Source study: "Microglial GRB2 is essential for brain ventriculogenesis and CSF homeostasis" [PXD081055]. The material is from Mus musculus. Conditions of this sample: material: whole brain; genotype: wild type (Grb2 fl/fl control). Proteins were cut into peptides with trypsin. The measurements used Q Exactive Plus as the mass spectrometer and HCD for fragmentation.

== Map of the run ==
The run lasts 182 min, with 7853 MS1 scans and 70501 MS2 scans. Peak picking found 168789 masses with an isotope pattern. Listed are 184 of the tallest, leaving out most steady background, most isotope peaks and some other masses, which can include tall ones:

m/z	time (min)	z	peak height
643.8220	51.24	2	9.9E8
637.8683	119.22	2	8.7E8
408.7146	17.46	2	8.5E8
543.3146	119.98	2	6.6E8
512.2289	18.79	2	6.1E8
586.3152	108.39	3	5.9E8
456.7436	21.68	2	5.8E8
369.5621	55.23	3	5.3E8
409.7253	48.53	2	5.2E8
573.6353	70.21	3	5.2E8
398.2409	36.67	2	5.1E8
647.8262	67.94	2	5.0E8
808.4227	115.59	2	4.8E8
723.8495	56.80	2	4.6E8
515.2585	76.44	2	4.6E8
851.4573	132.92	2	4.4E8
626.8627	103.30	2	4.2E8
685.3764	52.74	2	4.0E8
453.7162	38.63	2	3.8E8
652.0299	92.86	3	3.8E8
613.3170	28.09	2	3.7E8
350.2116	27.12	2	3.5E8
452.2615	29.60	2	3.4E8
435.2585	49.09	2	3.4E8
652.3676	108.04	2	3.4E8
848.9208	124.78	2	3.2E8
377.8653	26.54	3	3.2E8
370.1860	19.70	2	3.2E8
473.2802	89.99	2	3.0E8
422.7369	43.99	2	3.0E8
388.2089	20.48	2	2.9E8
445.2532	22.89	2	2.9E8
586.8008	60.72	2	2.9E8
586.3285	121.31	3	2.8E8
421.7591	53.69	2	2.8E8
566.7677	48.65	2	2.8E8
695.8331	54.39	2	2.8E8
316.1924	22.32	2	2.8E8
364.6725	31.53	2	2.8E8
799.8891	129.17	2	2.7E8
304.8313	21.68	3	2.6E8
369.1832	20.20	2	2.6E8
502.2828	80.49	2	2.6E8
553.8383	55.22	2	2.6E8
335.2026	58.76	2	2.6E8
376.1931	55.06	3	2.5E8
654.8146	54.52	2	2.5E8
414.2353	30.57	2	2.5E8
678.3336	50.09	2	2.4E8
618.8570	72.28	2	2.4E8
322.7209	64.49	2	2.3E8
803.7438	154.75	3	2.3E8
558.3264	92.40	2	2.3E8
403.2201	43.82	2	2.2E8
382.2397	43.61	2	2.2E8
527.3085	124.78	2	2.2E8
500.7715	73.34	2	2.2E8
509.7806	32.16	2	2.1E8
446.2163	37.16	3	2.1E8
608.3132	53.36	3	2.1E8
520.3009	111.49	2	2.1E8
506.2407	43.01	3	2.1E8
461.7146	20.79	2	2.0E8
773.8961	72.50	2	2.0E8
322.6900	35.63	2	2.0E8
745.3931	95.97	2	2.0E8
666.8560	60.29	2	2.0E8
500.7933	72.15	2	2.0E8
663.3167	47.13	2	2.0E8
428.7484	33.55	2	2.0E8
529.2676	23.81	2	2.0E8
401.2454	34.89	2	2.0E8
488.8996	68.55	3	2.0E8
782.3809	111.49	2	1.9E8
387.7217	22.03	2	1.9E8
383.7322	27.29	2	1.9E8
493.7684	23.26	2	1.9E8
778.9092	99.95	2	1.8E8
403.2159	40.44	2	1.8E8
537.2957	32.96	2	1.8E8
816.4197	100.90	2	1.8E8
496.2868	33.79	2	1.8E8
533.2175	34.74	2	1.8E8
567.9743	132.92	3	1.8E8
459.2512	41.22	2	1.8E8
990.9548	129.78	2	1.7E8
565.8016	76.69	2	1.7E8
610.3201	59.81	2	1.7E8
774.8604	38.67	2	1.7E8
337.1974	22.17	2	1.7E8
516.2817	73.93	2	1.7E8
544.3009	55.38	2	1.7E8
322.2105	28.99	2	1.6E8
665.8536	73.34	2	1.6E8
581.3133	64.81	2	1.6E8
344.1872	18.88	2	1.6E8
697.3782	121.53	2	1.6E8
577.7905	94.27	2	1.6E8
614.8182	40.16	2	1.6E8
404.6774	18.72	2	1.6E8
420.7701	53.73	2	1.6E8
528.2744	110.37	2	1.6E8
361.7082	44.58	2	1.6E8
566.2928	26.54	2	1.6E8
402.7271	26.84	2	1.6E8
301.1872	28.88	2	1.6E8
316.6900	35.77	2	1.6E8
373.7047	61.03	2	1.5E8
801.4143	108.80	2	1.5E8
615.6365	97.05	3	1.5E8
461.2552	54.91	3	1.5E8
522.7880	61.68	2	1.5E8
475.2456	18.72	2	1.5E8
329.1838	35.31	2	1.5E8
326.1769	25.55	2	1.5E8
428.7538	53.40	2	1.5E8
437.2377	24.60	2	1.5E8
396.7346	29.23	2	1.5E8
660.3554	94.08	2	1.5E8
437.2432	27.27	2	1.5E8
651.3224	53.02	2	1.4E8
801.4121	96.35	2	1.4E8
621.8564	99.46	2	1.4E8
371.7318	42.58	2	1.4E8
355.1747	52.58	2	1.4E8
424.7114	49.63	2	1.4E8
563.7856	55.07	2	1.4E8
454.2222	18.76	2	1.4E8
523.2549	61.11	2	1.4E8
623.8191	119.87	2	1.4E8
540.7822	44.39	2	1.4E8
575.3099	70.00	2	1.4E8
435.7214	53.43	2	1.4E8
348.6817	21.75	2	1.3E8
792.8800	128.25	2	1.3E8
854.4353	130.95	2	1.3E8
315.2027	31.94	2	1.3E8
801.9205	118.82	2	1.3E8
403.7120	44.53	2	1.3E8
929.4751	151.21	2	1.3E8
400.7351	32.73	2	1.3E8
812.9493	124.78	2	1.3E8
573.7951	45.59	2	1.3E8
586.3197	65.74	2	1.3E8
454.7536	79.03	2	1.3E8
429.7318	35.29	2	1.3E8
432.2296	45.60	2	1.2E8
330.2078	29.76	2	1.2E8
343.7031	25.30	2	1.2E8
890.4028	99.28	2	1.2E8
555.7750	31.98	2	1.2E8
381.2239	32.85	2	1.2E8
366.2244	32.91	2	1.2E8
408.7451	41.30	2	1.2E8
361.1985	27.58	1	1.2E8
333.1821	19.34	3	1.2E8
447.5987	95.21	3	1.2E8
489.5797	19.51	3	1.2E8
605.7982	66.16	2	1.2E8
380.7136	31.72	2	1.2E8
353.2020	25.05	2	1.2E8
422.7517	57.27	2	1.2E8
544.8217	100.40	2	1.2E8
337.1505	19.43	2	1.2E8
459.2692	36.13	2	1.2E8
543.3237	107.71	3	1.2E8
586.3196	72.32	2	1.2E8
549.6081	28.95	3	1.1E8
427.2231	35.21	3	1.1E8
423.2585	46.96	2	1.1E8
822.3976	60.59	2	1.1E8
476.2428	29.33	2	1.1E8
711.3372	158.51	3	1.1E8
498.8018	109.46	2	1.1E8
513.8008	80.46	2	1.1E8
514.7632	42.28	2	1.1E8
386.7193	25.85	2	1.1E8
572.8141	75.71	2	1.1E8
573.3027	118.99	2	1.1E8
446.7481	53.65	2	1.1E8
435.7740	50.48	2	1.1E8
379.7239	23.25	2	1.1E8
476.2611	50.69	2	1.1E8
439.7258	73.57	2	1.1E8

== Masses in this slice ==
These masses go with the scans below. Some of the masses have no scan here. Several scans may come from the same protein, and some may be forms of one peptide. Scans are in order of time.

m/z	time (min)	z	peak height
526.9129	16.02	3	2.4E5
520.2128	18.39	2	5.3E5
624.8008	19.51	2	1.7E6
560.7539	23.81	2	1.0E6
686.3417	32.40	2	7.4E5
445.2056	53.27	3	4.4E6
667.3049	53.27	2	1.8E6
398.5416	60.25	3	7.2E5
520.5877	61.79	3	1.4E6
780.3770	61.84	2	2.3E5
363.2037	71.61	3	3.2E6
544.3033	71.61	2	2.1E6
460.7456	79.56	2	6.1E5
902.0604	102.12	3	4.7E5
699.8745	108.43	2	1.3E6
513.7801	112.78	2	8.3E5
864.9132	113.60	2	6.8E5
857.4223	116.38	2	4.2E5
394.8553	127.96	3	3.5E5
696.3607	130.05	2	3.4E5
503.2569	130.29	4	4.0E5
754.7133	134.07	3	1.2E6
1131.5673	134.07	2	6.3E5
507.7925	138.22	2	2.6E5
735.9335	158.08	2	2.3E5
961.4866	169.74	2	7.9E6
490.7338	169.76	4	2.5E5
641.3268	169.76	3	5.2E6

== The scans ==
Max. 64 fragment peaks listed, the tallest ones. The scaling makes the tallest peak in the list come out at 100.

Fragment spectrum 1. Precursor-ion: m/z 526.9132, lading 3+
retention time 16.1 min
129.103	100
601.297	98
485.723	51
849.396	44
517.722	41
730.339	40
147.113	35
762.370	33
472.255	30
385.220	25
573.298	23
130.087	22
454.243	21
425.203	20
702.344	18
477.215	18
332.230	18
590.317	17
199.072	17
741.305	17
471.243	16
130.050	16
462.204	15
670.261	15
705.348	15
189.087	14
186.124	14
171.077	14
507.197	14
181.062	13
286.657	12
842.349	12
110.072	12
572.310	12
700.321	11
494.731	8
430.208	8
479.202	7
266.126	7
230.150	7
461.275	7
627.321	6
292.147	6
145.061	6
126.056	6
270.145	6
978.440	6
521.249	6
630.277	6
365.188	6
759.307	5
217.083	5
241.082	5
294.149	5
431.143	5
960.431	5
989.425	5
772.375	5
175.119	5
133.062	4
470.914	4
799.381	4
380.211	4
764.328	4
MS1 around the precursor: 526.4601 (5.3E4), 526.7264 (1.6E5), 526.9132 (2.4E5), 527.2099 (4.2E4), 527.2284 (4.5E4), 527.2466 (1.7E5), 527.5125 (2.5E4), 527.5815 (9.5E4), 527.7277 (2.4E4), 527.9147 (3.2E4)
Annotation: 147.113 = y1, 332.230 = y3, 461.275 = y4, 590.317 = y5, 705.348 = y6, 762.370 = y7, 849.396 = y8, 425.203 = y8++, 978.440 = y9, 385.220 = b3, 472.255 = b4, 601.297 = b5, 730.339 = b6, 989.425 = b9, 129.103 = y1-H2O, 130.087 = y1-NH3, 572.310 = y5-H2O, 573.298 = y5-NH3, 286.657 = y5-H2O++, 960.431 = y9-H2O, 454.243 = b4-H2O, 292.147 = b5-H2O++, 702.344 = a6, 145.061 = int SG, 186.124 = int GK, 189.087 = int ES-CO, 199.072 = int ES-H2O, 217.083 = int ES, 431.143 = int GDEE
Likeliest peptide: RVESEESGDEEGKK
Confidence in the match: secure, 99%
From: Protein phosphatase 1 regulatory subunit 7 (Ppp1r7, Q3UM45)

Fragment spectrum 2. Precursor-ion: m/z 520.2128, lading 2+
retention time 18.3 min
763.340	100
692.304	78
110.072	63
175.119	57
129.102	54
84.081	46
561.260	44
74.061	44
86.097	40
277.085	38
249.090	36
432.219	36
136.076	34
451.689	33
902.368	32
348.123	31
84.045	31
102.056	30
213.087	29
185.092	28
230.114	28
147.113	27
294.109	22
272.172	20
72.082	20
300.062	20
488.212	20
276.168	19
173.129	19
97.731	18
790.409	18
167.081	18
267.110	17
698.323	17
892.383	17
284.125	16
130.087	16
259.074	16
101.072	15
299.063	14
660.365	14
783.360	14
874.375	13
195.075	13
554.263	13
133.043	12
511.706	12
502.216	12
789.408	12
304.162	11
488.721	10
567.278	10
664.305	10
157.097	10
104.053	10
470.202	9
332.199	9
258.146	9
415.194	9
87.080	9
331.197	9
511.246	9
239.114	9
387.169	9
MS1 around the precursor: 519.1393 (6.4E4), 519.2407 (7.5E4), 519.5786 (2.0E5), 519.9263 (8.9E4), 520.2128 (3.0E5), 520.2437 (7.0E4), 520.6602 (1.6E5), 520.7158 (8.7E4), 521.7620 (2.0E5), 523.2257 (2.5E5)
Annotation: 175.119 = y1, 304.162 = y2, 432.219 = y3, 561.260 = y4, 692.304 = y5, 763.340 = y6, 892.383 = y7, 277.085 = b2, 348.123 = b3, 415.194 = y3-NH3, 874.375 = y7-H2O, 213.087 = b2-CH4SO, 259.074 = b2-H2O, 284.125 = b3-CH4SO, 249.090 = a2, 488.212 = p-CH4SO++, 84.045 = imm(E-H2O), 101.072 = imm(Q), 102.056 = imm(E), 104.053 = imm(M)
Likeliest peptide: M[Oxidation]EAMEQER
Confidence in the match: secure, 99%
From: Rabphilin-3A (Rph3a, P47708)

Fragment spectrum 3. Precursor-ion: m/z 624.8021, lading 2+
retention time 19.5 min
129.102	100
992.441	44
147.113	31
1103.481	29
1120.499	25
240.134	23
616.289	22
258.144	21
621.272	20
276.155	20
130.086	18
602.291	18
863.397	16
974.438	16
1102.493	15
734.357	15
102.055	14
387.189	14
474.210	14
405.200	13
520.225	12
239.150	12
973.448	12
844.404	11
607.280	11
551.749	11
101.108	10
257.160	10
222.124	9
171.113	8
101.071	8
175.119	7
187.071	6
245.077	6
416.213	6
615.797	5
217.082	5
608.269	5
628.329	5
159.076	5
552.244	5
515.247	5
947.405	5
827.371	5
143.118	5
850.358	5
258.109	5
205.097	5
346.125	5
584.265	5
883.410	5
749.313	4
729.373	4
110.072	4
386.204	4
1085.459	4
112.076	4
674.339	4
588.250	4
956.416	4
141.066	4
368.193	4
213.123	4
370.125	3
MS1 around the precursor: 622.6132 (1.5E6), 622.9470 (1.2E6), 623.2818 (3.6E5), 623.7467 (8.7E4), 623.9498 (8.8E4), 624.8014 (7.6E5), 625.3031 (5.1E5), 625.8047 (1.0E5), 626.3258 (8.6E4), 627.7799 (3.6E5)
Annotation: 147.113 = y1, 276.155 = y2, 405.200 = y3, 520.225 = y4, 621.272 = y5, 734.357 = y6, 863.397 = y7, 992.441 = y8, 1120.499 = y9, 257.160 = b2, 386.204 = b3, 515.247 = b4, 628.329 = b5, 729.373 = b6, 844.404 = b7, 973.448 = b8, 1102.493 = b9, 551.749 = b9++, 129.102 = y1-H2O, 130.086 = y1-NH3, 258.144 = y2-H2O, 387.189 = y3-H2O, 974.438 = y8-H2O, 1103.481 = y9-NH3, 552.244 = y9-NH3++, 239.150 = b2-H2O, 240.134 = b2-NH3, 368.193 = b3-H2O, 827.371 = b7-NH3, 956.416 = b8-NH3, 1085.459 = b9-NH3, 101.108 = a1, 615.797 = p-H2O++, 616.289 = p-NH3++, 217.082 = int TD, 245.077 = int DE, 258.109 = int QE, 346.125 = int TDE, 101.071 = imm(Q), 102.055 = imm(E)
Likeliest peptide: KQEELTDEEK
Confidence in the match: secure, 99%
From: Rabphilin-3A (Rph3a, P47708)

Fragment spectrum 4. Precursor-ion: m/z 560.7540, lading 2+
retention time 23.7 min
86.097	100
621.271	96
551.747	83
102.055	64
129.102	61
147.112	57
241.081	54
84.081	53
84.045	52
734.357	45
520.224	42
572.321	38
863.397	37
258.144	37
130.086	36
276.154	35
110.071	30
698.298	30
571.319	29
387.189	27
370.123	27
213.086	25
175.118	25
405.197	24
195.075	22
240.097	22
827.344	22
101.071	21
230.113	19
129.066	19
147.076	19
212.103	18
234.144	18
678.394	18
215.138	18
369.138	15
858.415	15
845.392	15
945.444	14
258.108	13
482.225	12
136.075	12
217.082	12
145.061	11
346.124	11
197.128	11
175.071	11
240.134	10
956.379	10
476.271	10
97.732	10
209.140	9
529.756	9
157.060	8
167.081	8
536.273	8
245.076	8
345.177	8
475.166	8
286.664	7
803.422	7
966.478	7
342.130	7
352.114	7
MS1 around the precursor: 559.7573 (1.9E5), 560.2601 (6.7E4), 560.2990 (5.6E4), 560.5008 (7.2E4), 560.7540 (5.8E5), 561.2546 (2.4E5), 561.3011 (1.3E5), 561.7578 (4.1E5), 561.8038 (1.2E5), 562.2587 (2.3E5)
Relative to scan 3, this peptide measures about 128.10 Da lighter. Shared peaks include that scan's y1, y2, y3, y4, y5, y6 and y7. Moved by the same mass: that scan's b3 to 258.108 (b2 here).
Annotation: 147.112 = y1, 276.154 = y2, 405.197 = y3, 520.224 = y4, 621.271 = y5, 734.357 = y6, 863.397 = y7, 258.108 = b2, 129.102 = y1-H2O, 130.086 = y1-NH3, 258.144 = y2-H2O, 387.189 = y3-H2O, 845.392 = y7-H2O, 240.097 = b2-H2O, 241.081 = b2-NH3, 369.138 = b3-H2O, 370.123 = b3-NH3, 482.225 = b4-H2O, 698.298 = b6-H2O, 827.344 = b7-H2O, 956.379 = b8-H2O, 101.071 = a1, 230.113 = a2, 551.747 = p-H2O++, 197.128 = int LT-H2O, 215.138 = int LT, 217.082 = int TD, 245.076 = int DE, 346.124 = int TDE, 475.166 = int TDEE, 84.045 = imm(E-H2O), 84.081 = imm(K-NH3), 86.097 = imm(L/I), 102.055 = imm(E)
Likeliest peptide: QEELTDEEK
Confidence in the match: secure, 99%
From: Rabphilin-3A (Rph3a, P47708)

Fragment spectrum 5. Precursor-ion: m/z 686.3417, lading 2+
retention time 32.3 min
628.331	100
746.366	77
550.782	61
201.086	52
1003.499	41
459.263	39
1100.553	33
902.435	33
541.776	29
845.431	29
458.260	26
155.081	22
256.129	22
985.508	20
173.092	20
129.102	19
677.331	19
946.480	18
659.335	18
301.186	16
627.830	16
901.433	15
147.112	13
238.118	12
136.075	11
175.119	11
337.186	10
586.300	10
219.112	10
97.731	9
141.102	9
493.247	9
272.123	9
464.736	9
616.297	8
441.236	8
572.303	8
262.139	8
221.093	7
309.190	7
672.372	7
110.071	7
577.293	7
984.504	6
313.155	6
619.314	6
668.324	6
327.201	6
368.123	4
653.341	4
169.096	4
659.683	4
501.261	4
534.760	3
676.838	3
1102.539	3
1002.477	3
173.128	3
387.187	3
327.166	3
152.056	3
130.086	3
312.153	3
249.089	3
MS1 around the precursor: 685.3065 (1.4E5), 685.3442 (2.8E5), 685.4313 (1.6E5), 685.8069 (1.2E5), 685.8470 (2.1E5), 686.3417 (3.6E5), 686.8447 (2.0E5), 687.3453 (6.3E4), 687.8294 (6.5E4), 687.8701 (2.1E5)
Annotation: 147.112 = y1, 301.186 = y3, 501.261 = y5, 572.303 = y6, 659.335 = y7, 746.366 = y8, 845.431 = y9, 946.480 = y10, 1003.499 = y11, 1100.553 = y12, 550.782 = y12++, 586.300 = y13++, 201.086 = b2, 272.123 = b3, 129.102 = y1-H2O, 130.086 = y1-NH3, 464.736 = y10-H2O++, 493.247 = y11-H2O++, 541.776 = y12-H2O++, 577.293 = y13-H2O++, 173.092 = a2, 677.331 = p-H2O++, 141.102 = int AP-CO, 155.081 = int PG, 169.096 = int AP, 238.118 = int PGT-H2O, 256.129 = int PGT, 327.166 = int APGT
Likeliest peptide: AEAPGTVSSAAEGPK
Confidence in the match: secure, 99%
From: NudC domain-containing protein 3 (Nudcd3, Q8R1N4)

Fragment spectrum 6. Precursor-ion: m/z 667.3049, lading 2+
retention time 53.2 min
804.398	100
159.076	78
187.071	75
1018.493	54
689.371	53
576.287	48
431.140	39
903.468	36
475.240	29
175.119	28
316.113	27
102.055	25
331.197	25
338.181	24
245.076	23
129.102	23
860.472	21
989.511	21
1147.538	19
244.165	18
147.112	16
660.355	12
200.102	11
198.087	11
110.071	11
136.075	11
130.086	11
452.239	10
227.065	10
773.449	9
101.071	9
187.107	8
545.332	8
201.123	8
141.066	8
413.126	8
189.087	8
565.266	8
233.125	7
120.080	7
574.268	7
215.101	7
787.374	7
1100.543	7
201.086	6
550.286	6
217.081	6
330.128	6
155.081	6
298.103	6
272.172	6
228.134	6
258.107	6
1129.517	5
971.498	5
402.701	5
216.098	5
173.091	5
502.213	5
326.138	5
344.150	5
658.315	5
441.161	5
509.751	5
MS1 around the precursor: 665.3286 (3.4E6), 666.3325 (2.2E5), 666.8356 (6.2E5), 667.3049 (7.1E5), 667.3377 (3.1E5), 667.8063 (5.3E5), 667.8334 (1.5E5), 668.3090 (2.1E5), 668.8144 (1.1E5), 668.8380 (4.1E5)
Annotation: 175.119 = y1, 338.181 = y2, 475.240 = y3, 576.287 = y4, 689.371 = y5, 804.398 = y6, 402.701 = y6++, 903.468 = y7, 452.239 = y7++, 1018.493 = y8, 509.751 = y8++, 1147.538 = y9, 574.268 = y9++, 187.071 = b2, 316.113 = b3, 431.140 = b4, 787.374 = y6-NH3, 1129.517 = y9-H2O, 565.266 = y9-H2O++, 298.103 = b3-H2O, 413.126 = b4-H2O, 159.076 = a2, 173.091 = int AE-CO, 187.107 = int DV-CO, 201.086 = int AE, 215.101 = int DV, 217.081 = int ED-CO, 227.065 = int ED-H2O, 245.076 = int ED, 330.128 = int DVD, 102.055 = imm(E), 110.071 = imm(H), 136.075 = imm(Y)
Likeliest peptide: DAEDVDLTHYR
Confidence in the match: secure, 99%
From: Protein phosphatase 1 regulatory subunit 7 (Ppp1r7, Q3UM45)
Probable second peptide in the scan: GSAQESLDTISPK/2 at m/z 666.84, with 147.112 = y1, 216.098 = b3, 244.165 = y2, 331.197 = y3, 545.332 = y5, 660.355 = y6, 860.472 = y8, 989.511 = y9

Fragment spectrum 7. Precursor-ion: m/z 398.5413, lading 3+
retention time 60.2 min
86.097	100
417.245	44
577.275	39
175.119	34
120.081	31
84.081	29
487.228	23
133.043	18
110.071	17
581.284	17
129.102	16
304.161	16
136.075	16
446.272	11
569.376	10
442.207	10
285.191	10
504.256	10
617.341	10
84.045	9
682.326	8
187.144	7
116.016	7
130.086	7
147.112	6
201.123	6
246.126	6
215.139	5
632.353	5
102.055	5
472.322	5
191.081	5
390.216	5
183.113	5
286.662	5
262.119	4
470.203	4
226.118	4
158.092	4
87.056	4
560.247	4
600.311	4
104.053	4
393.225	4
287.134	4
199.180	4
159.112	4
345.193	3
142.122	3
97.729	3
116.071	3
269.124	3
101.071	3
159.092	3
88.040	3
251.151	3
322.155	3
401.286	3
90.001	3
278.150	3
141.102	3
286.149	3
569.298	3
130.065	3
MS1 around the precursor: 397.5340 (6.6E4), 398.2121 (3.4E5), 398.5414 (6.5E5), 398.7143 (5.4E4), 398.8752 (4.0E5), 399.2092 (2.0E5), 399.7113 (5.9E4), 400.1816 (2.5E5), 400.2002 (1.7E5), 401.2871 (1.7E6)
Annotation: 175.119 = y1, 304.161 = y2, 417.245 = y3, 577.275 = y4, 390.216 = b3, 504.256 = b4, 617.341 = b5, 158.092 = y1-NH3, 286.149 = y2-H2O, 287.134 = y2-NH3, 560.247 = y4-NH3, 226.118 = b2-NH3, 487.228 = b4-NH3, 600.311 = b5-NH3, 262.119 = int NF, 84.045 = imm(E-H2O), 84.081 = imm(K-NH3), 86.097 = imm(L/I), 87.056 = imm(N), 102.055 = imm(E), 120.081 = imm(F), 133.043 = imm(C(cam))
Likeliest peptide: KNFNIC[Carbamidomethyl]LER
Confidence in the match: secure, 99%
From: Rabphilin-3A (Rph3a, P47708)

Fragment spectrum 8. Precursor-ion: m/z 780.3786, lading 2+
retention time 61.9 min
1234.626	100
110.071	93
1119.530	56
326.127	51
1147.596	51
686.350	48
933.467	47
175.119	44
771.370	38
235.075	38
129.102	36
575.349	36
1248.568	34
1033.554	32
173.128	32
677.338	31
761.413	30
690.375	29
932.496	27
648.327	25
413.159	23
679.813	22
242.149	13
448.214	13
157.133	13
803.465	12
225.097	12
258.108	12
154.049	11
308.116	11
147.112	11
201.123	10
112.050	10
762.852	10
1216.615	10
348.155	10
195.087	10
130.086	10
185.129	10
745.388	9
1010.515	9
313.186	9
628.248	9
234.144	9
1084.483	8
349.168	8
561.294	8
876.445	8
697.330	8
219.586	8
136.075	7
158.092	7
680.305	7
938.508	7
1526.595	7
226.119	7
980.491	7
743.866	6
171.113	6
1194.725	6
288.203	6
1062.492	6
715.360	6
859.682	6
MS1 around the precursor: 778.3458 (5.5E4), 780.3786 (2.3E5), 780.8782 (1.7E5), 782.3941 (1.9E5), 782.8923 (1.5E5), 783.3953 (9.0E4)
Annotation: 175.119 = y1, 288.203 = y2, 575.349 = y5, 690.375 = y6, 803.465 = y7, 932.496 = y8, 1033.554 = y9, 1147.596 = y10, 1234.626 = y11, 686.350 = y12++, 326.127 = b3, 413.159 = b4, 628.248 = b6, 1084.483 = b10, 158.092 = y1-NH3, 1216.615 = y11-H2O, 677.338 = y12-H2O++, 308.116 = b3-H2O, 771.370 = p-H2O++, 173.128 = int VT-CO, 195.087 = int GH, 201.123 = int VT, 225.097 = int HS, 110.071 = imm(H)
Likeliest peptide: MGHSNTEIDVTSLR
Confidence in the match: secure, 99%
From: S-adenosylhomocysteine hydrolase-like protein 1 (Ahcyl1, Q80SW1)

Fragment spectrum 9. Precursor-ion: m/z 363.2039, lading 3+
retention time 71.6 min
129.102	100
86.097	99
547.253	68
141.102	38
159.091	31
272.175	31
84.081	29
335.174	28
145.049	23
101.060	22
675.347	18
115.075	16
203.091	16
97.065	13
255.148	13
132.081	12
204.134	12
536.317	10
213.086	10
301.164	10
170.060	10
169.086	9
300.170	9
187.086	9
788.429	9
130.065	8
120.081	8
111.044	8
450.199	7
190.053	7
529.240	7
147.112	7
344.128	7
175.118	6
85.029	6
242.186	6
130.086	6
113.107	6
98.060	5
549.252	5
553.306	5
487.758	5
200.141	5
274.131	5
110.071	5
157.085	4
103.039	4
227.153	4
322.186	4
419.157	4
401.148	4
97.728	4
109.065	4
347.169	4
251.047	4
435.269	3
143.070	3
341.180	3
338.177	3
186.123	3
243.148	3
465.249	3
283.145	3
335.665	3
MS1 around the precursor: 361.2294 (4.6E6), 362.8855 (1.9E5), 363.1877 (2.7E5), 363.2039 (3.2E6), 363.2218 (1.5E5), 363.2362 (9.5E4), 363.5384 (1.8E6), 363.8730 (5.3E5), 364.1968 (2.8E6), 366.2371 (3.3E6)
Annotation: 147.112 = y1, 204.134 = y2, 335.174 = y3, 450.199 = y4, 547.253 = y5, 274.131 = y5++, 675.347 = y6, 338.177 = y6++, 788.429 = y7, 487.758 = y8++, 300.170 = b2, 129.102 = y1-H2O, 130.086 = y1-NH3, 186.123 = y2-H2O, 529.240 = y5-H2O, 272.175 = a2, 213.086 = int PD, 242.186 = int LK, 341.180 = int KPD, 344.128 = int PDM, 401.148 = int PDMG, 84.081 = imm(K-NH3), 86.097 = imm(L/I), 159.091 = imm(W)
Likeliest peptide: LWLKPDMGK
Confidence in the match: secure, 99%
From: Rabphilin-3A (Rph3a, P47708)

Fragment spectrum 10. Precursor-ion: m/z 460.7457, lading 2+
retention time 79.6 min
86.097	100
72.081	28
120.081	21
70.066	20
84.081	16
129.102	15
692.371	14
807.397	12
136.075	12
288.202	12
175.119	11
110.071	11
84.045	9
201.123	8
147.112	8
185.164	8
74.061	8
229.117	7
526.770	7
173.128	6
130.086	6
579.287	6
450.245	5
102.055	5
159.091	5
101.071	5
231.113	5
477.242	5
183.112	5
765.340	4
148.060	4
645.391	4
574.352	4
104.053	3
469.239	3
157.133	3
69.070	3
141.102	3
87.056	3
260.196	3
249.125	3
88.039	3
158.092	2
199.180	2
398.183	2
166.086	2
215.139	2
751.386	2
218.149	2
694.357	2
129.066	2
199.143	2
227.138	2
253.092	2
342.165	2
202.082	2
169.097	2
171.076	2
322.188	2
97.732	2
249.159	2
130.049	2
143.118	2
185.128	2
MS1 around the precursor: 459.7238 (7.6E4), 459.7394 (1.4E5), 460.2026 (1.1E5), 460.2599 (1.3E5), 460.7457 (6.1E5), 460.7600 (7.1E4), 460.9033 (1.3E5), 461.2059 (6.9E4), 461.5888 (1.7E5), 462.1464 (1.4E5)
Annotation: 175.119 = y1, 322.188 = y2, 450.245 = y3, 579.287 = y4, 692.371 = y5, 807.397 = y6, 229.117 = b2, 158.092 = y1-NH3, 201.123 = a2, 84.045 = imm(E-H2O), 86.097 = imm(L/I), 88.039 = imm(D), 101.071 = imm(Q), 102.055 = imm(E), 120.081 = imm(F)
Likeliest peptide: IDLEQFR
Confidence in the match: uncertain, 50%
Close rivals: IDIEQFR [uncertain, 50%]
The sequence fits with Ile and with Leu.
From: GTP-binding protein Rit2 (Rit2, P70425) (or a close relative)

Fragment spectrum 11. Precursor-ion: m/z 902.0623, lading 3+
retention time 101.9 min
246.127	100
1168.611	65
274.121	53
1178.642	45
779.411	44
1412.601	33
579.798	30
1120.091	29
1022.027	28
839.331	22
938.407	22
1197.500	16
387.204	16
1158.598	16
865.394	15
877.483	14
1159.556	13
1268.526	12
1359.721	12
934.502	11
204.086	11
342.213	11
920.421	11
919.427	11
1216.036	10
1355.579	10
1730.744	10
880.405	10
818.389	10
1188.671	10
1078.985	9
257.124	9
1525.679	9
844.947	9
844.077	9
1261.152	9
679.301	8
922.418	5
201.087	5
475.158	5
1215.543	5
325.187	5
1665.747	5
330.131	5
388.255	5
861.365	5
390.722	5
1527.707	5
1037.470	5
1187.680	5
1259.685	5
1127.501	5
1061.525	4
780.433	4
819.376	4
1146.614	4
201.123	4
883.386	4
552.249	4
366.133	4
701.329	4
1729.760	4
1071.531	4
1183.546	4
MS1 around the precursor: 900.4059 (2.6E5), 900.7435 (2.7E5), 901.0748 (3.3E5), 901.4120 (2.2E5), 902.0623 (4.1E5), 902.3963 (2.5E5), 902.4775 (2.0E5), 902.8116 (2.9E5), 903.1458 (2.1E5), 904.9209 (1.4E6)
Annotation: 679.301 = y5, 839.331 = y6, 938.407 = y7, 1037.470 = y8, 1197.500 = y9, 1268.526 = y10, 1355.579 = y11, 1412.601 = y12, 1525.679 = y13, 1729.760 = y15, 1078.985 = y19++, 1215.543 = y21++, 274.121 = b2, 387.204 = b3, 861.365 = b7, 1665.747 = y15-CH4SO, 246.127 = a2, 475.158 = int C[Carbamidomethyl]GEQ, 1216.036 = y21++ 13C
Likeliest peptide: C[Carbamidomethyl]ILC[Carbamidomethyl]GEQLGM[Oxidation]LGSAC[Carbamidomethyl]VVC[Carbamidomethyl]EDC[Carbamidomethyl]KK as its M+1 isotope
Confidence in the match: secure, 99%
From: Rabphilin-3A (Rph3a, P47708)

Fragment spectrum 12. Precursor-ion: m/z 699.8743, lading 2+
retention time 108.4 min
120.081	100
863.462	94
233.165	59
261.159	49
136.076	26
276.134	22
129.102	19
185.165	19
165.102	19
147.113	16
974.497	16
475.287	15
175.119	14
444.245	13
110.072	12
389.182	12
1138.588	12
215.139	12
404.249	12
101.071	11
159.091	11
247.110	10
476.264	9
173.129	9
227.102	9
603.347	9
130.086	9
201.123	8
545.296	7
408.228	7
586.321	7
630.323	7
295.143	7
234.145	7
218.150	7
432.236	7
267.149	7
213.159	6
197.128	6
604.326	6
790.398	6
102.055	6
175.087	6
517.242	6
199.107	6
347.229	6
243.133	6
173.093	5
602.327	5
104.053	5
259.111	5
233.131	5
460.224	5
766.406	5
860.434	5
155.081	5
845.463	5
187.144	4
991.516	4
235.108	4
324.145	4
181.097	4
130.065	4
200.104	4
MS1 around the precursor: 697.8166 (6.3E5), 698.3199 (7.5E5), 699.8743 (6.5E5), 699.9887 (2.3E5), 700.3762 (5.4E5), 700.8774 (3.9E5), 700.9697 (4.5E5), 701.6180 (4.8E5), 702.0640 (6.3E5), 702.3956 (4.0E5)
Annotation: 147.113 = y1, 234.145 = y2, 347.229 = y3, 404.249 = y4, 475.287 = y5, 603.347 = y6, 766.406 = y7, 863.462 = y8, 432.236 = y8++, 991.516 = y9, 1138.588 = y10, 261.159 = b2, 408.228 = b3, 129.102 = y1-H2O, 130.086 = y1-NH3, 586.321 = y6-NH3, 974.497 = y9-NH3, 233.165 = a2, 173.129 = int LS-CO, 200.104 = int QA, 201.123 = int LS, 267.149 = int FF-CO, 276.134 = int FQ, 295.143 = int FF, 389.182 = int QPY, 517.242 = int QPYQ, 630.323 = int PYQAGL, 101.071 = imm(Q), 120.081 = imm(F), 136.076 = imm(Y)
Likeliest peptide: LFFQPYQAGLSK
Confidence in the match: secure, 99%
From: Ubiquitin-like modifier-activating enzyme 5 (Uba5, Q8VE47)

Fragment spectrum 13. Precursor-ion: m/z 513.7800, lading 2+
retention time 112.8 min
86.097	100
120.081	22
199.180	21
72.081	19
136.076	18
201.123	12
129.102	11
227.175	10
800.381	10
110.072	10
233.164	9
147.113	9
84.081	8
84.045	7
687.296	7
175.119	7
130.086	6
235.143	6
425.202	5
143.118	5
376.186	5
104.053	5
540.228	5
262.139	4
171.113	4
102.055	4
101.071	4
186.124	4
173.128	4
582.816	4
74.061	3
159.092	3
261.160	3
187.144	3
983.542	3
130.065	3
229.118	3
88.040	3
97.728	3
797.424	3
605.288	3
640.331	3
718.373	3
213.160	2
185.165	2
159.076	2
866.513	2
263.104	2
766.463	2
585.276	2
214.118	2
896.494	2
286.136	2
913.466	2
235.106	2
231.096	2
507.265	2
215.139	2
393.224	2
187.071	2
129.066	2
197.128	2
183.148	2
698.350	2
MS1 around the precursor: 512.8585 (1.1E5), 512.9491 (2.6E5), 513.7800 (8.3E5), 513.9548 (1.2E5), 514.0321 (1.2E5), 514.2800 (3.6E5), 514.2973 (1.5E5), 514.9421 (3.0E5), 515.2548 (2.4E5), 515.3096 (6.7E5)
Annotation: 147.113 = y1, 262.139 = y2, 425.202 = y3, 540.228 = y4, 687.296 = y5, 800.381 = y6, 913.466 = y7, 227.175 = b2, 129.102 = y1-H2O, 130.086 = y1-NH3, 199.180 = a2, 233.164 = int LF-CO, 235.106 = int FD-CO, 261.160 = int LF, 263.104 = int FD, 376.186 = int LFD, 84.081 = imm(K-NH3), 86.097 = imm(L/I), 88.040 = imm(D), 120.081 = imm(F), 136.076 = imm(Y)
Likeliest peptide: LLLFDYDK
Confidence in the match: secure, 99%
From: Ubiquitin-like modifier-activating enzyme 5 (Uba5, Q8VE47)

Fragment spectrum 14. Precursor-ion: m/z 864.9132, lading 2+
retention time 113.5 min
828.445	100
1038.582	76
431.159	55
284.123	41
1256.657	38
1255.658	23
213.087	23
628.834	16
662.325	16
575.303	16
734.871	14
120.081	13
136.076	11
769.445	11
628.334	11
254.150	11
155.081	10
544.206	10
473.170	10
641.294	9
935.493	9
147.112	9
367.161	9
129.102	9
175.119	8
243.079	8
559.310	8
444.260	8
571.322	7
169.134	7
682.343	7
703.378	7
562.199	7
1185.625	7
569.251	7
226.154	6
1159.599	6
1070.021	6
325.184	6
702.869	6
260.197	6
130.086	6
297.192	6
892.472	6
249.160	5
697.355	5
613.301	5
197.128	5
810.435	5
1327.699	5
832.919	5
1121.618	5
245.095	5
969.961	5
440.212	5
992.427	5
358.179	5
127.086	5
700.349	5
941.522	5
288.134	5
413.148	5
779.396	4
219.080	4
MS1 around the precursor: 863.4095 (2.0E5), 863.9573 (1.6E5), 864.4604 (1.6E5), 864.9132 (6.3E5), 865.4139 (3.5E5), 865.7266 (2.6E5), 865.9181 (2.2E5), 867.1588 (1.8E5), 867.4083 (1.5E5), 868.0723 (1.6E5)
Annotation: 147.112 = y1, 260.197 = y2, 575.303 = y5, 828.445 = y8, 941.522 = y9, 1038.582 = y10, 1185.625 = y11, 1256.657 = y12, 628.834 = y12++, 734.871 = y14++, 473.170 = b4, 544.206 = b5, 129.102 = y1-H2O, 130.086 = y1-NH3, 810.435 = y8-H2O, 1121.618 = y11-CH4SO, 702.869 = y14-CH4SO++, 243.079 = b2-H2O, 213.087 = int PD, 219.080 = int AM[Oxidation], 245.095 = int M[Oxidation]P, 284.123 = int PDA, 358.179 = int M[Oxidation]PL, 431.159 = int PDAM[Oxidation], 440.212 = int PGVGE, 641.294 = int PDAM[Oxidation]PL
Likeliest peptide: [Acetyl]-SMPDAM[Oxidation]PLPGVGEELK
Confidence in the match: secure, 99%
From: S-adenosylhomocysteine hydrolase-like protein 1 (Ahcyl1, Q80SW1)
Probable second peptide in the scan: GPVFAPPYEPLPESVK/2 at m/z 863.96, with 155.081 = b2, 254.150 = b3, 559.310 = y5, 769.445 = y7, 1255.658 = y11

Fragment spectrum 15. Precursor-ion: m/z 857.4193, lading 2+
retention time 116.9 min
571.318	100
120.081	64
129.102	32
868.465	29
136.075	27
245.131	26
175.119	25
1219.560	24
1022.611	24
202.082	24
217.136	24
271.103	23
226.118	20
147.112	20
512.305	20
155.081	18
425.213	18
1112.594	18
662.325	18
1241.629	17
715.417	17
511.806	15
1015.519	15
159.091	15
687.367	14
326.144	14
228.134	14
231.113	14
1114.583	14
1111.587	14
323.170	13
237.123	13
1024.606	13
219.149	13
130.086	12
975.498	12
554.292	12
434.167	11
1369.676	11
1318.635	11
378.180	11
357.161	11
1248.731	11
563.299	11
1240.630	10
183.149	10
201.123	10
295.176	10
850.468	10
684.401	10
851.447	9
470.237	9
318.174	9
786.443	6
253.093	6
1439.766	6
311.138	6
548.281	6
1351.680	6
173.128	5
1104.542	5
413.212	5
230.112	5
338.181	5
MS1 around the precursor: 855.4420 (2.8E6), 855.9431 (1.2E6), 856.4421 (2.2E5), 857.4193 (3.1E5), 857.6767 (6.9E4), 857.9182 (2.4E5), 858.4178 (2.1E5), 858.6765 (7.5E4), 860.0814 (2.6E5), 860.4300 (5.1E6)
Annotation: 175.119 = y1, 563.299 = y5, 975.498 = y9, 1104.542 = y10, 1219.560 = y11, 1318.635 = y12, 231.113 = b2-H2O, 378.180 = b3-H2O, 120.081 = imm(F)
Likeliest peptide: FTFVDENANLGTVMR
Confidence in the match: probable, 90%
From: Nicotinamide/nicotinic acid mononucleotide adenylyltransferase 2 (Nmnat2, Q8BNJ3)

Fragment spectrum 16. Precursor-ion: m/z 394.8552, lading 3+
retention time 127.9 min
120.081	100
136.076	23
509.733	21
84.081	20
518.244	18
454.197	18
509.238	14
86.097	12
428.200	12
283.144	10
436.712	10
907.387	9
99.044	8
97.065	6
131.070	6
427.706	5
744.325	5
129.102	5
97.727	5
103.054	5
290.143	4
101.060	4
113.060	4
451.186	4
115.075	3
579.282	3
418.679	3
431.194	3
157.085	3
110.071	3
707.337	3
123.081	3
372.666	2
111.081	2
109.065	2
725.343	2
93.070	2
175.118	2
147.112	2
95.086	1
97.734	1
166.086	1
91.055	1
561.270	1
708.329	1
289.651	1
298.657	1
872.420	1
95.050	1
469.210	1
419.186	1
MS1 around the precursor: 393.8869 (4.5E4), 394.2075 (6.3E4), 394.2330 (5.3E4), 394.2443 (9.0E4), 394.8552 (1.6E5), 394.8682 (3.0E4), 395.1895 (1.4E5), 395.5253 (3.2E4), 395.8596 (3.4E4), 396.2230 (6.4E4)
Annotation: 147.112 = y1, 725.343 = y6, 872.420 = y7, 436.712 = y7++, 518.244 = y8++, 129.102 = y1-H2O, 707.337 = y6-H2O, 708.329 = y6-NH3, 427.706 = y7-H2O++, 428.200 = y7-NH3++, 509.238 = y8-H2O++, 509.733 = y8-NH3++, 283.144 = a2, 84.081 = imm(K-NH3), 86.097 = imm(L/I), 120.081 = imm(F), 136.076 = imm(Y)
Likeliest peptide: FYFENLLAK with a calcium ion in place of two protons (+37.947 Da) (unlocalised)
Confidence in the match: probable, 90%
From: Calcium/calmodulin-dependent protein kinase type II subunit beta (Camk2b, P28652)

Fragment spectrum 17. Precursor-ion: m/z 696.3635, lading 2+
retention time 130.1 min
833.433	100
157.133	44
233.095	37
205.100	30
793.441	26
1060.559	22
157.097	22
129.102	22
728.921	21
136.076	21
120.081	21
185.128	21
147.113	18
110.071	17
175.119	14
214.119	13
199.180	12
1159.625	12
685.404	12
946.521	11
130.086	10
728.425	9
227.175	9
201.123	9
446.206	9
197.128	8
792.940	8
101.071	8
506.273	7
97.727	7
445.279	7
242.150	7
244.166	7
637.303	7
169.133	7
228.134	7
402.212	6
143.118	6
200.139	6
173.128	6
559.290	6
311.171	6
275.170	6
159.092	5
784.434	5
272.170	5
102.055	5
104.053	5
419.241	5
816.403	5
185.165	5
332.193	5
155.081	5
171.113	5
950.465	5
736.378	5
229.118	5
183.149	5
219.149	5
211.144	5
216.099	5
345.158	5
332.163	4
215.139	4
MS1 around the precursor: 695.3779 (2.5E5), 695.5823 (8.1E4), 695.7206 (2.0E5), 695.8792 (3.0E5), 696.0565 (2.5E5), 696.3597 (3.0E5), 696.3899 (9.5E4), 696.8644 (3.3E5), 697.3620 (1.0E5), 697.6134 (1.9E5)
Annotation: 175.119 = y1, 419.241 = y3, 506.273 = y4, 637.303 = y5, 736.378 = y6, 833.433 = y7, 946.521 = y8, 1060.559 = y9, 1159.625 = y10, 233.095 = b2, 332.163 = b3, 446.206 = b4, 559.290 = b5, 402.212 = y3-NH3, 816.403 = y7-NH3, 205.100 = a2, 345.158 = int MVN, 104.053 = imm(M), 120.081 = imm(F)
Likeliest peptide: TMVNLPVMSPFR
Confidence in the match: secure, 99%
From: Inositol-trisphosphate 3-kinase A (Itpka, Q8R071)

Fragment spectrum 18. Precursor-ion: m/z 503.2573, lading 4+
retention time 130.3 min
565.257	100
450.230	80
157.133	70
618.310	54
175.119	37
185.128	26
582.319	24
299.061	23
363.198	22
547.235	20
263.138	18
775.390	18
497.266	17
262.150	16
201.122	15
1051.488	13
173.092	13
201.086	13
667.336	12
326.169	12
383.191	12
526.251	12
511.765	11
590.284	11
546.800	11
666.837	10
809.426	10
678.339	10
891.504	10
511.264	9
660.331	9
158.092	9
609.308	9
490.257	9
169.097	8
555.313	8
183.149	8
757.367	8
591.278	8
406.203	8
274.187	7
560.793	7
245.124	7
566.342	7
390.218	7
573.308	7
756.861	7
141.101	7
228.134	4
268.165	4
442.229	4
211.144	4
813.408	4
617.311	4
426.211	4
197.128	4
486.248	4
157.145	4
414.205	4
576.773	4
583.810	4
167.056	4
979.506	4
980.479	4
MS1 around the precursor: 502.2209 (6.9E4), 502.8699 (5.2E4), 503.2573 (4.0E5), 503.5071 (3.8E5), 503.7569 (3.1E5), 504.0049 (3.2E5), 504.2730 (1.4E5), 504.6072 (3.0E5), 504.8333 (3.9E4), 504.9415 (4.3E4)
Annotation: 175.119 = y1, 262.150 = y2, 363.198 = y3, 450.230 = y4, 565.257 = y5, 678.339 = y6, 775.390 = y7, 590.284 = y11++, 756.861 = y14++, 813.408 = y15++, 185.128 = b2, 555.313 = b6, 158.092 = y1-NH3, 245.124 = y2-NH3, 660.331 = y6-H2O, 157.133 = a2, 141.101 = int PA-CO, 169.097 = int PA, 173.092 = int AE-CO, 183.149 = int PL-CO, 201.086 = int AE, 211.144 = int PL, 268.165 = int PAV, 326.169 = int PLD, 757.367 = y14++ 13C
Likeliest peptide: AIAELGIYPAVDPLDSTSR with a sodium ion in place of a proton (+21.982 Da); the site is not settled
Confidence in the match: probable, 90%
From: ATP synthase F(1) complex catalytic subunit beta, mitochondrial (Atp5f1b, P56480)

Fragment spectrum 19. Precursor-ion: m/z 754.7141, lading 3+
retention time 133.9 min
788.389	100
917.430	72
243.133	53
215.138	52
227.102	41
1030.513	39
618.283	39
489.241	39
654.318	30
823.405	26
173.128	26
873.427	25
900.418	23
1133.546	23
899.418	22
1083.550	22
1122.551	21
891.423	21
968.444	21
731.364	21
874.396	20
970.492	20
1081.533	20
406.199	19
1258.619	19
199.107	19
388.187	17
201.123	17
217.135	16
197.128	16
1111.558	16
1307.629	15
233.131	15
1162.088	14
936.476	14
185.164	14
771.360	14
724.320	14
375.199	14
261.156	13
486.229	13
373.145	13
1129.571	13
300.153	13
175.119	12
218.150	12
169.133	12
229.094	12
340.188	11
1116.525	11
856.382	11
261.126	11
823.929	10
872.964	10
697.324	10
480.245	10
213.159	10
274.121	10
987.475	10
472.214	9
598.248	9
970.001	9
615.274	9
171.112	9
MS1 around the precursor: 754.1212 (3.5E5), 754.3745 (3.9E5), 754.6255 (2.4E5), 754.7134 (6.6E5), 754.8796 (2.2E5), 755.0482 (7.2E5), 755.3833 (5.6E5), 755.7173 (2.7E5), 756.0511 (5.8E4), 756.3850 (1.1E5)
Annotation: 261.156 = y2, 375.199 = y3, 489.241 = y4, 618.283 = y5, 731.364 = y6, 788.389 = y7, 917.430 = y8, 1030.513 = y9, 1129.571 = y10, 1258.619 = y11, 243.133 = b2, 406.199 = b3, 891.423 = b8, 1133.546 = b10, 472.214 = y4-NH3, 771.360 = y7-NH3, 899.418 = y8-H2O, 388.187 = b3-H2O, 874.396 = b8-NH3, 987.475 = b9-NH3, 1116.525 = b10-NH3, 215.138 = a2, 171.112 = int GI, 173.128 = int LS-CO, 185.164 = int VI-CO, 201.123 = int LS, 213.159 = int VI, 229.094 = int NN, 300.153 = int GIE, 373.145 = int SNNG, 900.418 = y8-H2O 13C
Likeliest peptide: ELYLSNNGIEVIEGLENNNK
Confidence in the match: secure, 99%
From: Protein phosphatase 1 regulatory subunit 7 (Ppp1r7, Q3UM45)

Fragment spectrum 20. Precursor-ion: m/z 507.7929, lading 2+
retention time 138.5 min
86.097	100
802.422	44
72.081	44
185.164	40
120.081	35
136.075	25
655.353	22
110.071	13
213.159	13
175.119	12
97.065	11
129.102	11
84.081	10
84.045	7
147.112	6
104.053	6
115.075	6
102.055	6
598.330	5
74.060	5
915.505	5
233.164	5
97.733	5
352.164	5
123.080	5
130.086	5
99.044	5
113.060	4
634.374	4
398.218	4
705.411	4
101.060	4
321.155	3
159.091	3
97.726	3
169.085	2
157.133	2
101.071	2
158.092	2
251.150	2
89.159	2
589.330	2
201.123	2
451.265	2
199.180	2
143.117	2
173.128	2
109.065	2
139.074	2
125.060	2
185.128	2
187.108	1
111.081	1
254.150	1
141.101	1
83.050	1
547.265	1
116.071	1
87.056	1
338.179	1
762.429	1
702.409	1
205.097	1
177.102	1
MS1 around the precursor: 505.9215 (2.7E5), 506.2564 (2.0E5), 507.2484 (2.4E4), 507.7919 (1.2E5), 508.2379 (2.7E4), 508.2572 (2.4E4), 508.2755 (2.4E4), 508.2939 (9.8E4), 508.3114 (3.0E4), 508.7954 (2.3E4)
Annotation: 175.119 = y1, 338.179 = y2, 451.265 = y3, 598.330 = y4, 655.353 = y5, 802.422 = y6, 915.505 = y7, 213.159 = b2, 158.092 = y1-NH3, 321.155 = y2-NH3, 185.164 = a2, 177.102 = int FG-CO, 205.097 = int FG, 352.164 = int FGF, 72.081 = imm(V), 86.097 = imm(L/I), 120.081 = imm(F), 136.075 = imm(Y)
Likeliest peptide: VLFGFLYR
Confidence in the match: secure, 99%
From: NudC domain-containing protein 3 (Nudcd3, Q8R1N4)

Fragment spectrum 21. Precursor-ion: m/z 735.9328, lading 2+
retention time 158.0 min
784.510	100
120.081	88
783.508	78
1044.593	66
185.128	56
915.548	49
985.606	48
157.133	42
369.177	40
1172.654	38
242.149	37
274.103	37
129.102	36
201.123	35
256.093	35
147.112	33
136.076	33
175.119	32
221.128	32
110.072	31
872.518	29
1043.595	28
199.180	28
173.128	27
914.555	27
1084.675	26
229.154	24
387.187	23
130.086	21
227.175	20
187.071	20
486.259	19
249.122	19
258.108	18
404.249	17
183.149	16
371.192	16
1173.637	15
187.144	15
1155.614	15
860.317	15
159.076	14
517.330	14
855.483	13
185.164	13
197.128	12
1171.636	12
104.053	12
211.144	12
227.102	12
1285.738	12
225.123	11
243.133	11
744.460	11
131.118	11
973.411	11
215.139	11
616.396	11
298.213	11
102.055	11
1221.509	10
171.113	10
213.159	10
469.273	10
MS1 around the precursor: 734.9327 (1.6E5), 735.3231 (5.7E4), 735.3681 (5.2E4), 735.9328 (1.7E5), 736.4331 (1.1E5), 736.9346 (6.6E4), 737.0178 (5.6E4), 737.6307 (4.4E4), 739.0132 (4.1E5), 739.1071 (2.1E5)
Annotation: 147.112 = y1, 404.249 = y4, 517.330 = y5, 616.396 = y6, 744.460 = y7, 872.518 = y8, 985.606 = y9, 1084.675 = y10, 187.071 = b2, 274.103 = b3, 387.187 = b4, 486.259 = b5, 129.102 = y1-H2O, 130.086 = y1-NH3, 229.154 = y2-NH3, 855.483 = y8-NH3, 256.093 = b3-H2O, 369.177 = b4-H2O, 159.076 = a2, 469.273 = int VIQQ
Likeliest peptide: DASLVIQQVLSAVK
Confidence in the match: secure, 99%
From: Calcium/calmodulin-dependent protein kinase type 1G (Camk1g, Q91VB2)

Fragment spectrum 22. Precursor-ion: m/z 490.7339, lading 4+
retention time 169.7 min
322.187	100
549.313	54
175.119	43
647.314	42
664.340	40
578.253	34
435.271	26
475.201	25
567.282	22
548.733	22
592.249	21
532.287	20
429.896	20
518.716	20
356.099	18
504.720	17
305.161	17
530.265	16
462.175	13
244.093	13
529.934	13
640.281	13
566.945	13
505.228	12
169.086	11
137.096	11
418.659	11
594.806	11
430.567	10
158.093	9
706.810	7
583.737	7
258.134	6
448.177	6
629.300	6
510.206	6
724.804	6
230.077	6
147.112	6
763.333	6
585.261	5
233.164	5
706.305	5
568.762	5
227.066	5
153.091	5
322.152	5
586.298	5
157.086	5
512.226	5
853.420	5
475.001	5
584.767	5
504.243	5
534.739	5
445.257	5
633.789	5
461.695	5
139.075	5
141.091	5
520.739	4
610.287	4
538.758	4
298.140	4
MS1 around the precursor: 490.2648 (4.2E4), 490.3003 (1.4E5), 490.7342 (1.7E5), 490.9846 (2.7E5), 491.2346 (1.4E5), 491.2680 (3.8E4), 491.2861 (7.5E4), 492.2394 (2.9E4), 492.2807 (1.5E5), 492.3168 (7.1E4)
Annotation: 175.119 = y1, 322.187 = y2, 435.271 = y3, 549.313 = y4, 664.340 = y5, 244.093 = b2, 158.093 = y1-NH3, 305.161 = y2-NH3, 532.287 = y4-NH3, 647.314 = y5-NH3, 227.066 = b2-NH3, 230.077 = int DN
Likeliest peptide: DQEGQDVLLFIDNIFR plus a calcium ion in place of two protons (+37.947 Da), site not determined
Confidence in the match: uncertain, 40%
Close rivals: anything else [uncertain, 60%]
From: ATP synthase F(1) complex catalytic subunit beta, mitochondrial (Atp5f1b, P56480), if the peptide is right

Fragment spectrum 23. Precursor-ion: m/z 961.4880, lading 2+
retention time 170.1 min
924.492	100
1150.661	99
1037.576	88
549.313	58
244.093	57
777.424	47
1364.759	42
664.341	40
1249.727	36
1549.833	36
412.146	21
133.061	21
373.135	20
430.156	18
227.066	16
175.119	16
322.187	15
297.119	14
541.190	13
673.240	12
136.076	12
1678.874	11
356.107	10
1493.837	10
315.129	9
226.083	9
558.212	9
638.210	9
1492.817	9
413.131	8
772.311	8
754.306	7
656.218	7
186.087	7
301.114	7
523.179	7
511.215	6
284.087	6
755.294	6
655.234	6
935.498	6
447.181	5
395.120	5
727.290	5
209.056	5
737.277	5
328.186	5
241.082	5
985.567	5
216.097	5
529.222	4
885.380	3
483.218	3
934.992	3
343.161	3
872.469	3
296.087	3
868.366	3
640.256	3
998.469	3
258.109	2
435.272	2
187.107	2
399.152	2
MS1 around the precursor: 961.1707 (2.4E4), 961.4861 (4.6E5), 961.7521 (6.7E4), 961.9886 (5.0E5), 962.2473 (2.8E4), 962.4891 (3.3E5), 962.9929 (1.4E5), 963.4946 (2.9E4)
Annotation: 175.119 = y1, 322.187 = y2, 435.272 = y3, 549.313 = y4, 664.341 = y5, 777.424 = y6, 924.492 = y7, 1037.576 = y8, 1150.661 = y9, 1249.727 = y10, 1364.759 = y11, 1492.817 = y12, 1549.833 = y13, 1678.874 = y14, 244.093 = b2, 373.135 = b3, 430.156 = b4, 558.212 = b5, 673.240 = b6, 772.311 = b7, 998.469 = b9, 226.083 = b2-H2O, 227.066 = b2-NH3, 356.107 = b3-NH3, 412.146 = b4-H2O, 413.131 = b4-NH3, 541.190 = b5-NH3, 655.234 = b6-H2O, 656.218 = b6-NH3, 754.306 = b7-H2O, 868.366 = b8-NH3, 216.097 = a2, 186.087 = int GQ, 258.109 = int QE, 297.119 = int QEG-H2O, 301.114 = int GQD, 315.129 = int QEG, 328.186 = int DVL, 343.161 = int QDV
Likeliest peptide: DQEGQDVLLFIDNIFR
Confidence in the match: secure, 99%
From: ATP synthase F(1) complex catalytic subunit beta, mitochondrial (Atp5f1b, P56480)

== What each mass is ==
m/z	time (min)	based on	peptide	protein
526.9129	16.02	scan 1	RVESEESGDEEGKK	Ppp1r7
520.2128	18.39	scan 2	M[Oxidation]EAMEQER	Rph3a
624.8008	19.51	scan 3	KQEELTDEEK	Rph3a
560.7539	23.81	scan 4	QEELTDEEK	Rph3a
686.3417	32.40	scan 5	AEAPGTVSSAAEGPK	Nudcd3
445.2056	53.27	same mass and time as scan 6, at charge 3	DAEDVDLTHYR	Ppp1r7
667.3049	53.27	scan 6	DAEDVDLTHYR	Ppp1r7
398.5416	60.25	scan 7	KNFNIC[Carbamidomethyl]LER	Rph3a
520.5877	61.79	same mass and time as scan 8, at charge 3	MGHSNTEIDVTSLR	Ahcyl1
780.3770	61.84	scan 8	MGHSNTEIDVTSLR	Ahcyl1
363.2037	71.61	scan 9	LWLKPDMGK	Rph3a
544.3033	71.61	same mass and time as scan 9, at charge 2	LWLKPDMGK	Rph3a
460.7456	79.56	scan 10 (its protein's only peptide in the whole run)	IDLEQFR (I or L uncertain)	Rit2 (or a close relative) (rests on one peptide)
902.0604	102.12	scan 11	C[Carbamidomethyl]ILC[Carbamidomethyl]GEQLGM[Oxidation]LGSAC[Carbamidomethyl]VVC[Carbamidomethyl]EDC[Carbamidomethyl]KK as its M+1 isotope	Rph3a
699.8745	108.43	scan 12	LFFQPYQAGLSK	Uba5
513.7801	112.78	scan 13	LLLFDYDK	Uba5
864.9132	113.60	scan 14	[Acetyl]-SMPDAM[Oxidation]PLPGVGEELK	Ahcyl1
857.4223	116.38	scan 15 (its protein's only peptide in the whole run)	FTFVDENANLGTVMR	Nmnat2 (rests on one peptide)
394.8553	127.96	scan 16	FYFENLLAK with a calcium ion in place of two protons (+37.947 Da); the site is not settled	Camk2b
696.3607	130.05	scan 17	TMVNLPVMSPFR	Itpka
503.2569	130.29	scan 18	AIAELGIYPAVDPLDSTSR plus a sodium ion in place of a proton (+21.982 Da), site not determined	Atp5f1b
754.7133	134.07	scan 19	ELYLSNNGIEVIEGLENNNK	Ppp1r7
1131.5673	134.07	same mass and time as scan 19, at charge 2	ELYLSNNGIEVIEGLENNNK	Ppp1r7
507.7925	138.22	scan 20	VLFGFLYR	Nudcd3
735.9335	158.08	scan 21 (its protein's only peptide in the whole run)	DASLVIQQVLSAVK	Camk1g (rests on one peptide)
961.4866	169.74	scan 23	DQEGQDVLLFIDNIFR	Atp5f1b
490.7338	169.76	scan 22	DQEGQDVLLFIDNIFR with a calcium ion in place of two protons (+37.947 Da) (unlocalised) (only a guess)	Atp5f1b, if the peptide is right
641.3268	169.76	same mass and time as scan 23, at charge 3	DQEGQDVLLFIDNIFR	Atp5f1b

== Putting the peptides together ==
- Scans 1, 6 and 19: 3 peptides of Protein phosphatase 1 regulatory subunit 7 (Ppp1r7, Q3UM45). These scans cover residues 21-34, 78-88 and 257-276 of its 361 residues.
- Scans 2, 3, 4, 7, 9 and 11: 6 peptides of Rabphilin-3A (Rph3a, P47708). These scans cover residues 42-51, 64-71, 94-116, 497-505 and 579-587 of its 681 residues.
- Scans 5 and 20: 2 peptides of NudC domain-containing protein 3 (Nudcd3, Q8R1N4). These scans cover residues 29-36 and 151-165 of its 363 residues.
- Scans 8 and 14: 2 peptides of S-adenosylhomocysteine hydrolase-like protein 1 (Ahcyl1, Q80SW1). These scans cover residues 2-17 and 397-410 of its 530 residues.
- Scans 12 and 13: 2 peptides of Ubiquitin-like modifier-activating enzyme 5 (Uba5, Q8VE47). These scans cover residues 98-105 and 114-125 of its 403 residues.
- Scans 18 and 23: 2 peptides of ATP synthase F(1) complex catalytic subunit beta, mitochondrial (Atp5f1b, P56480). These scans cover residues 295-310 and 388-406 of its 529 residues. Scan 22 may belong here too.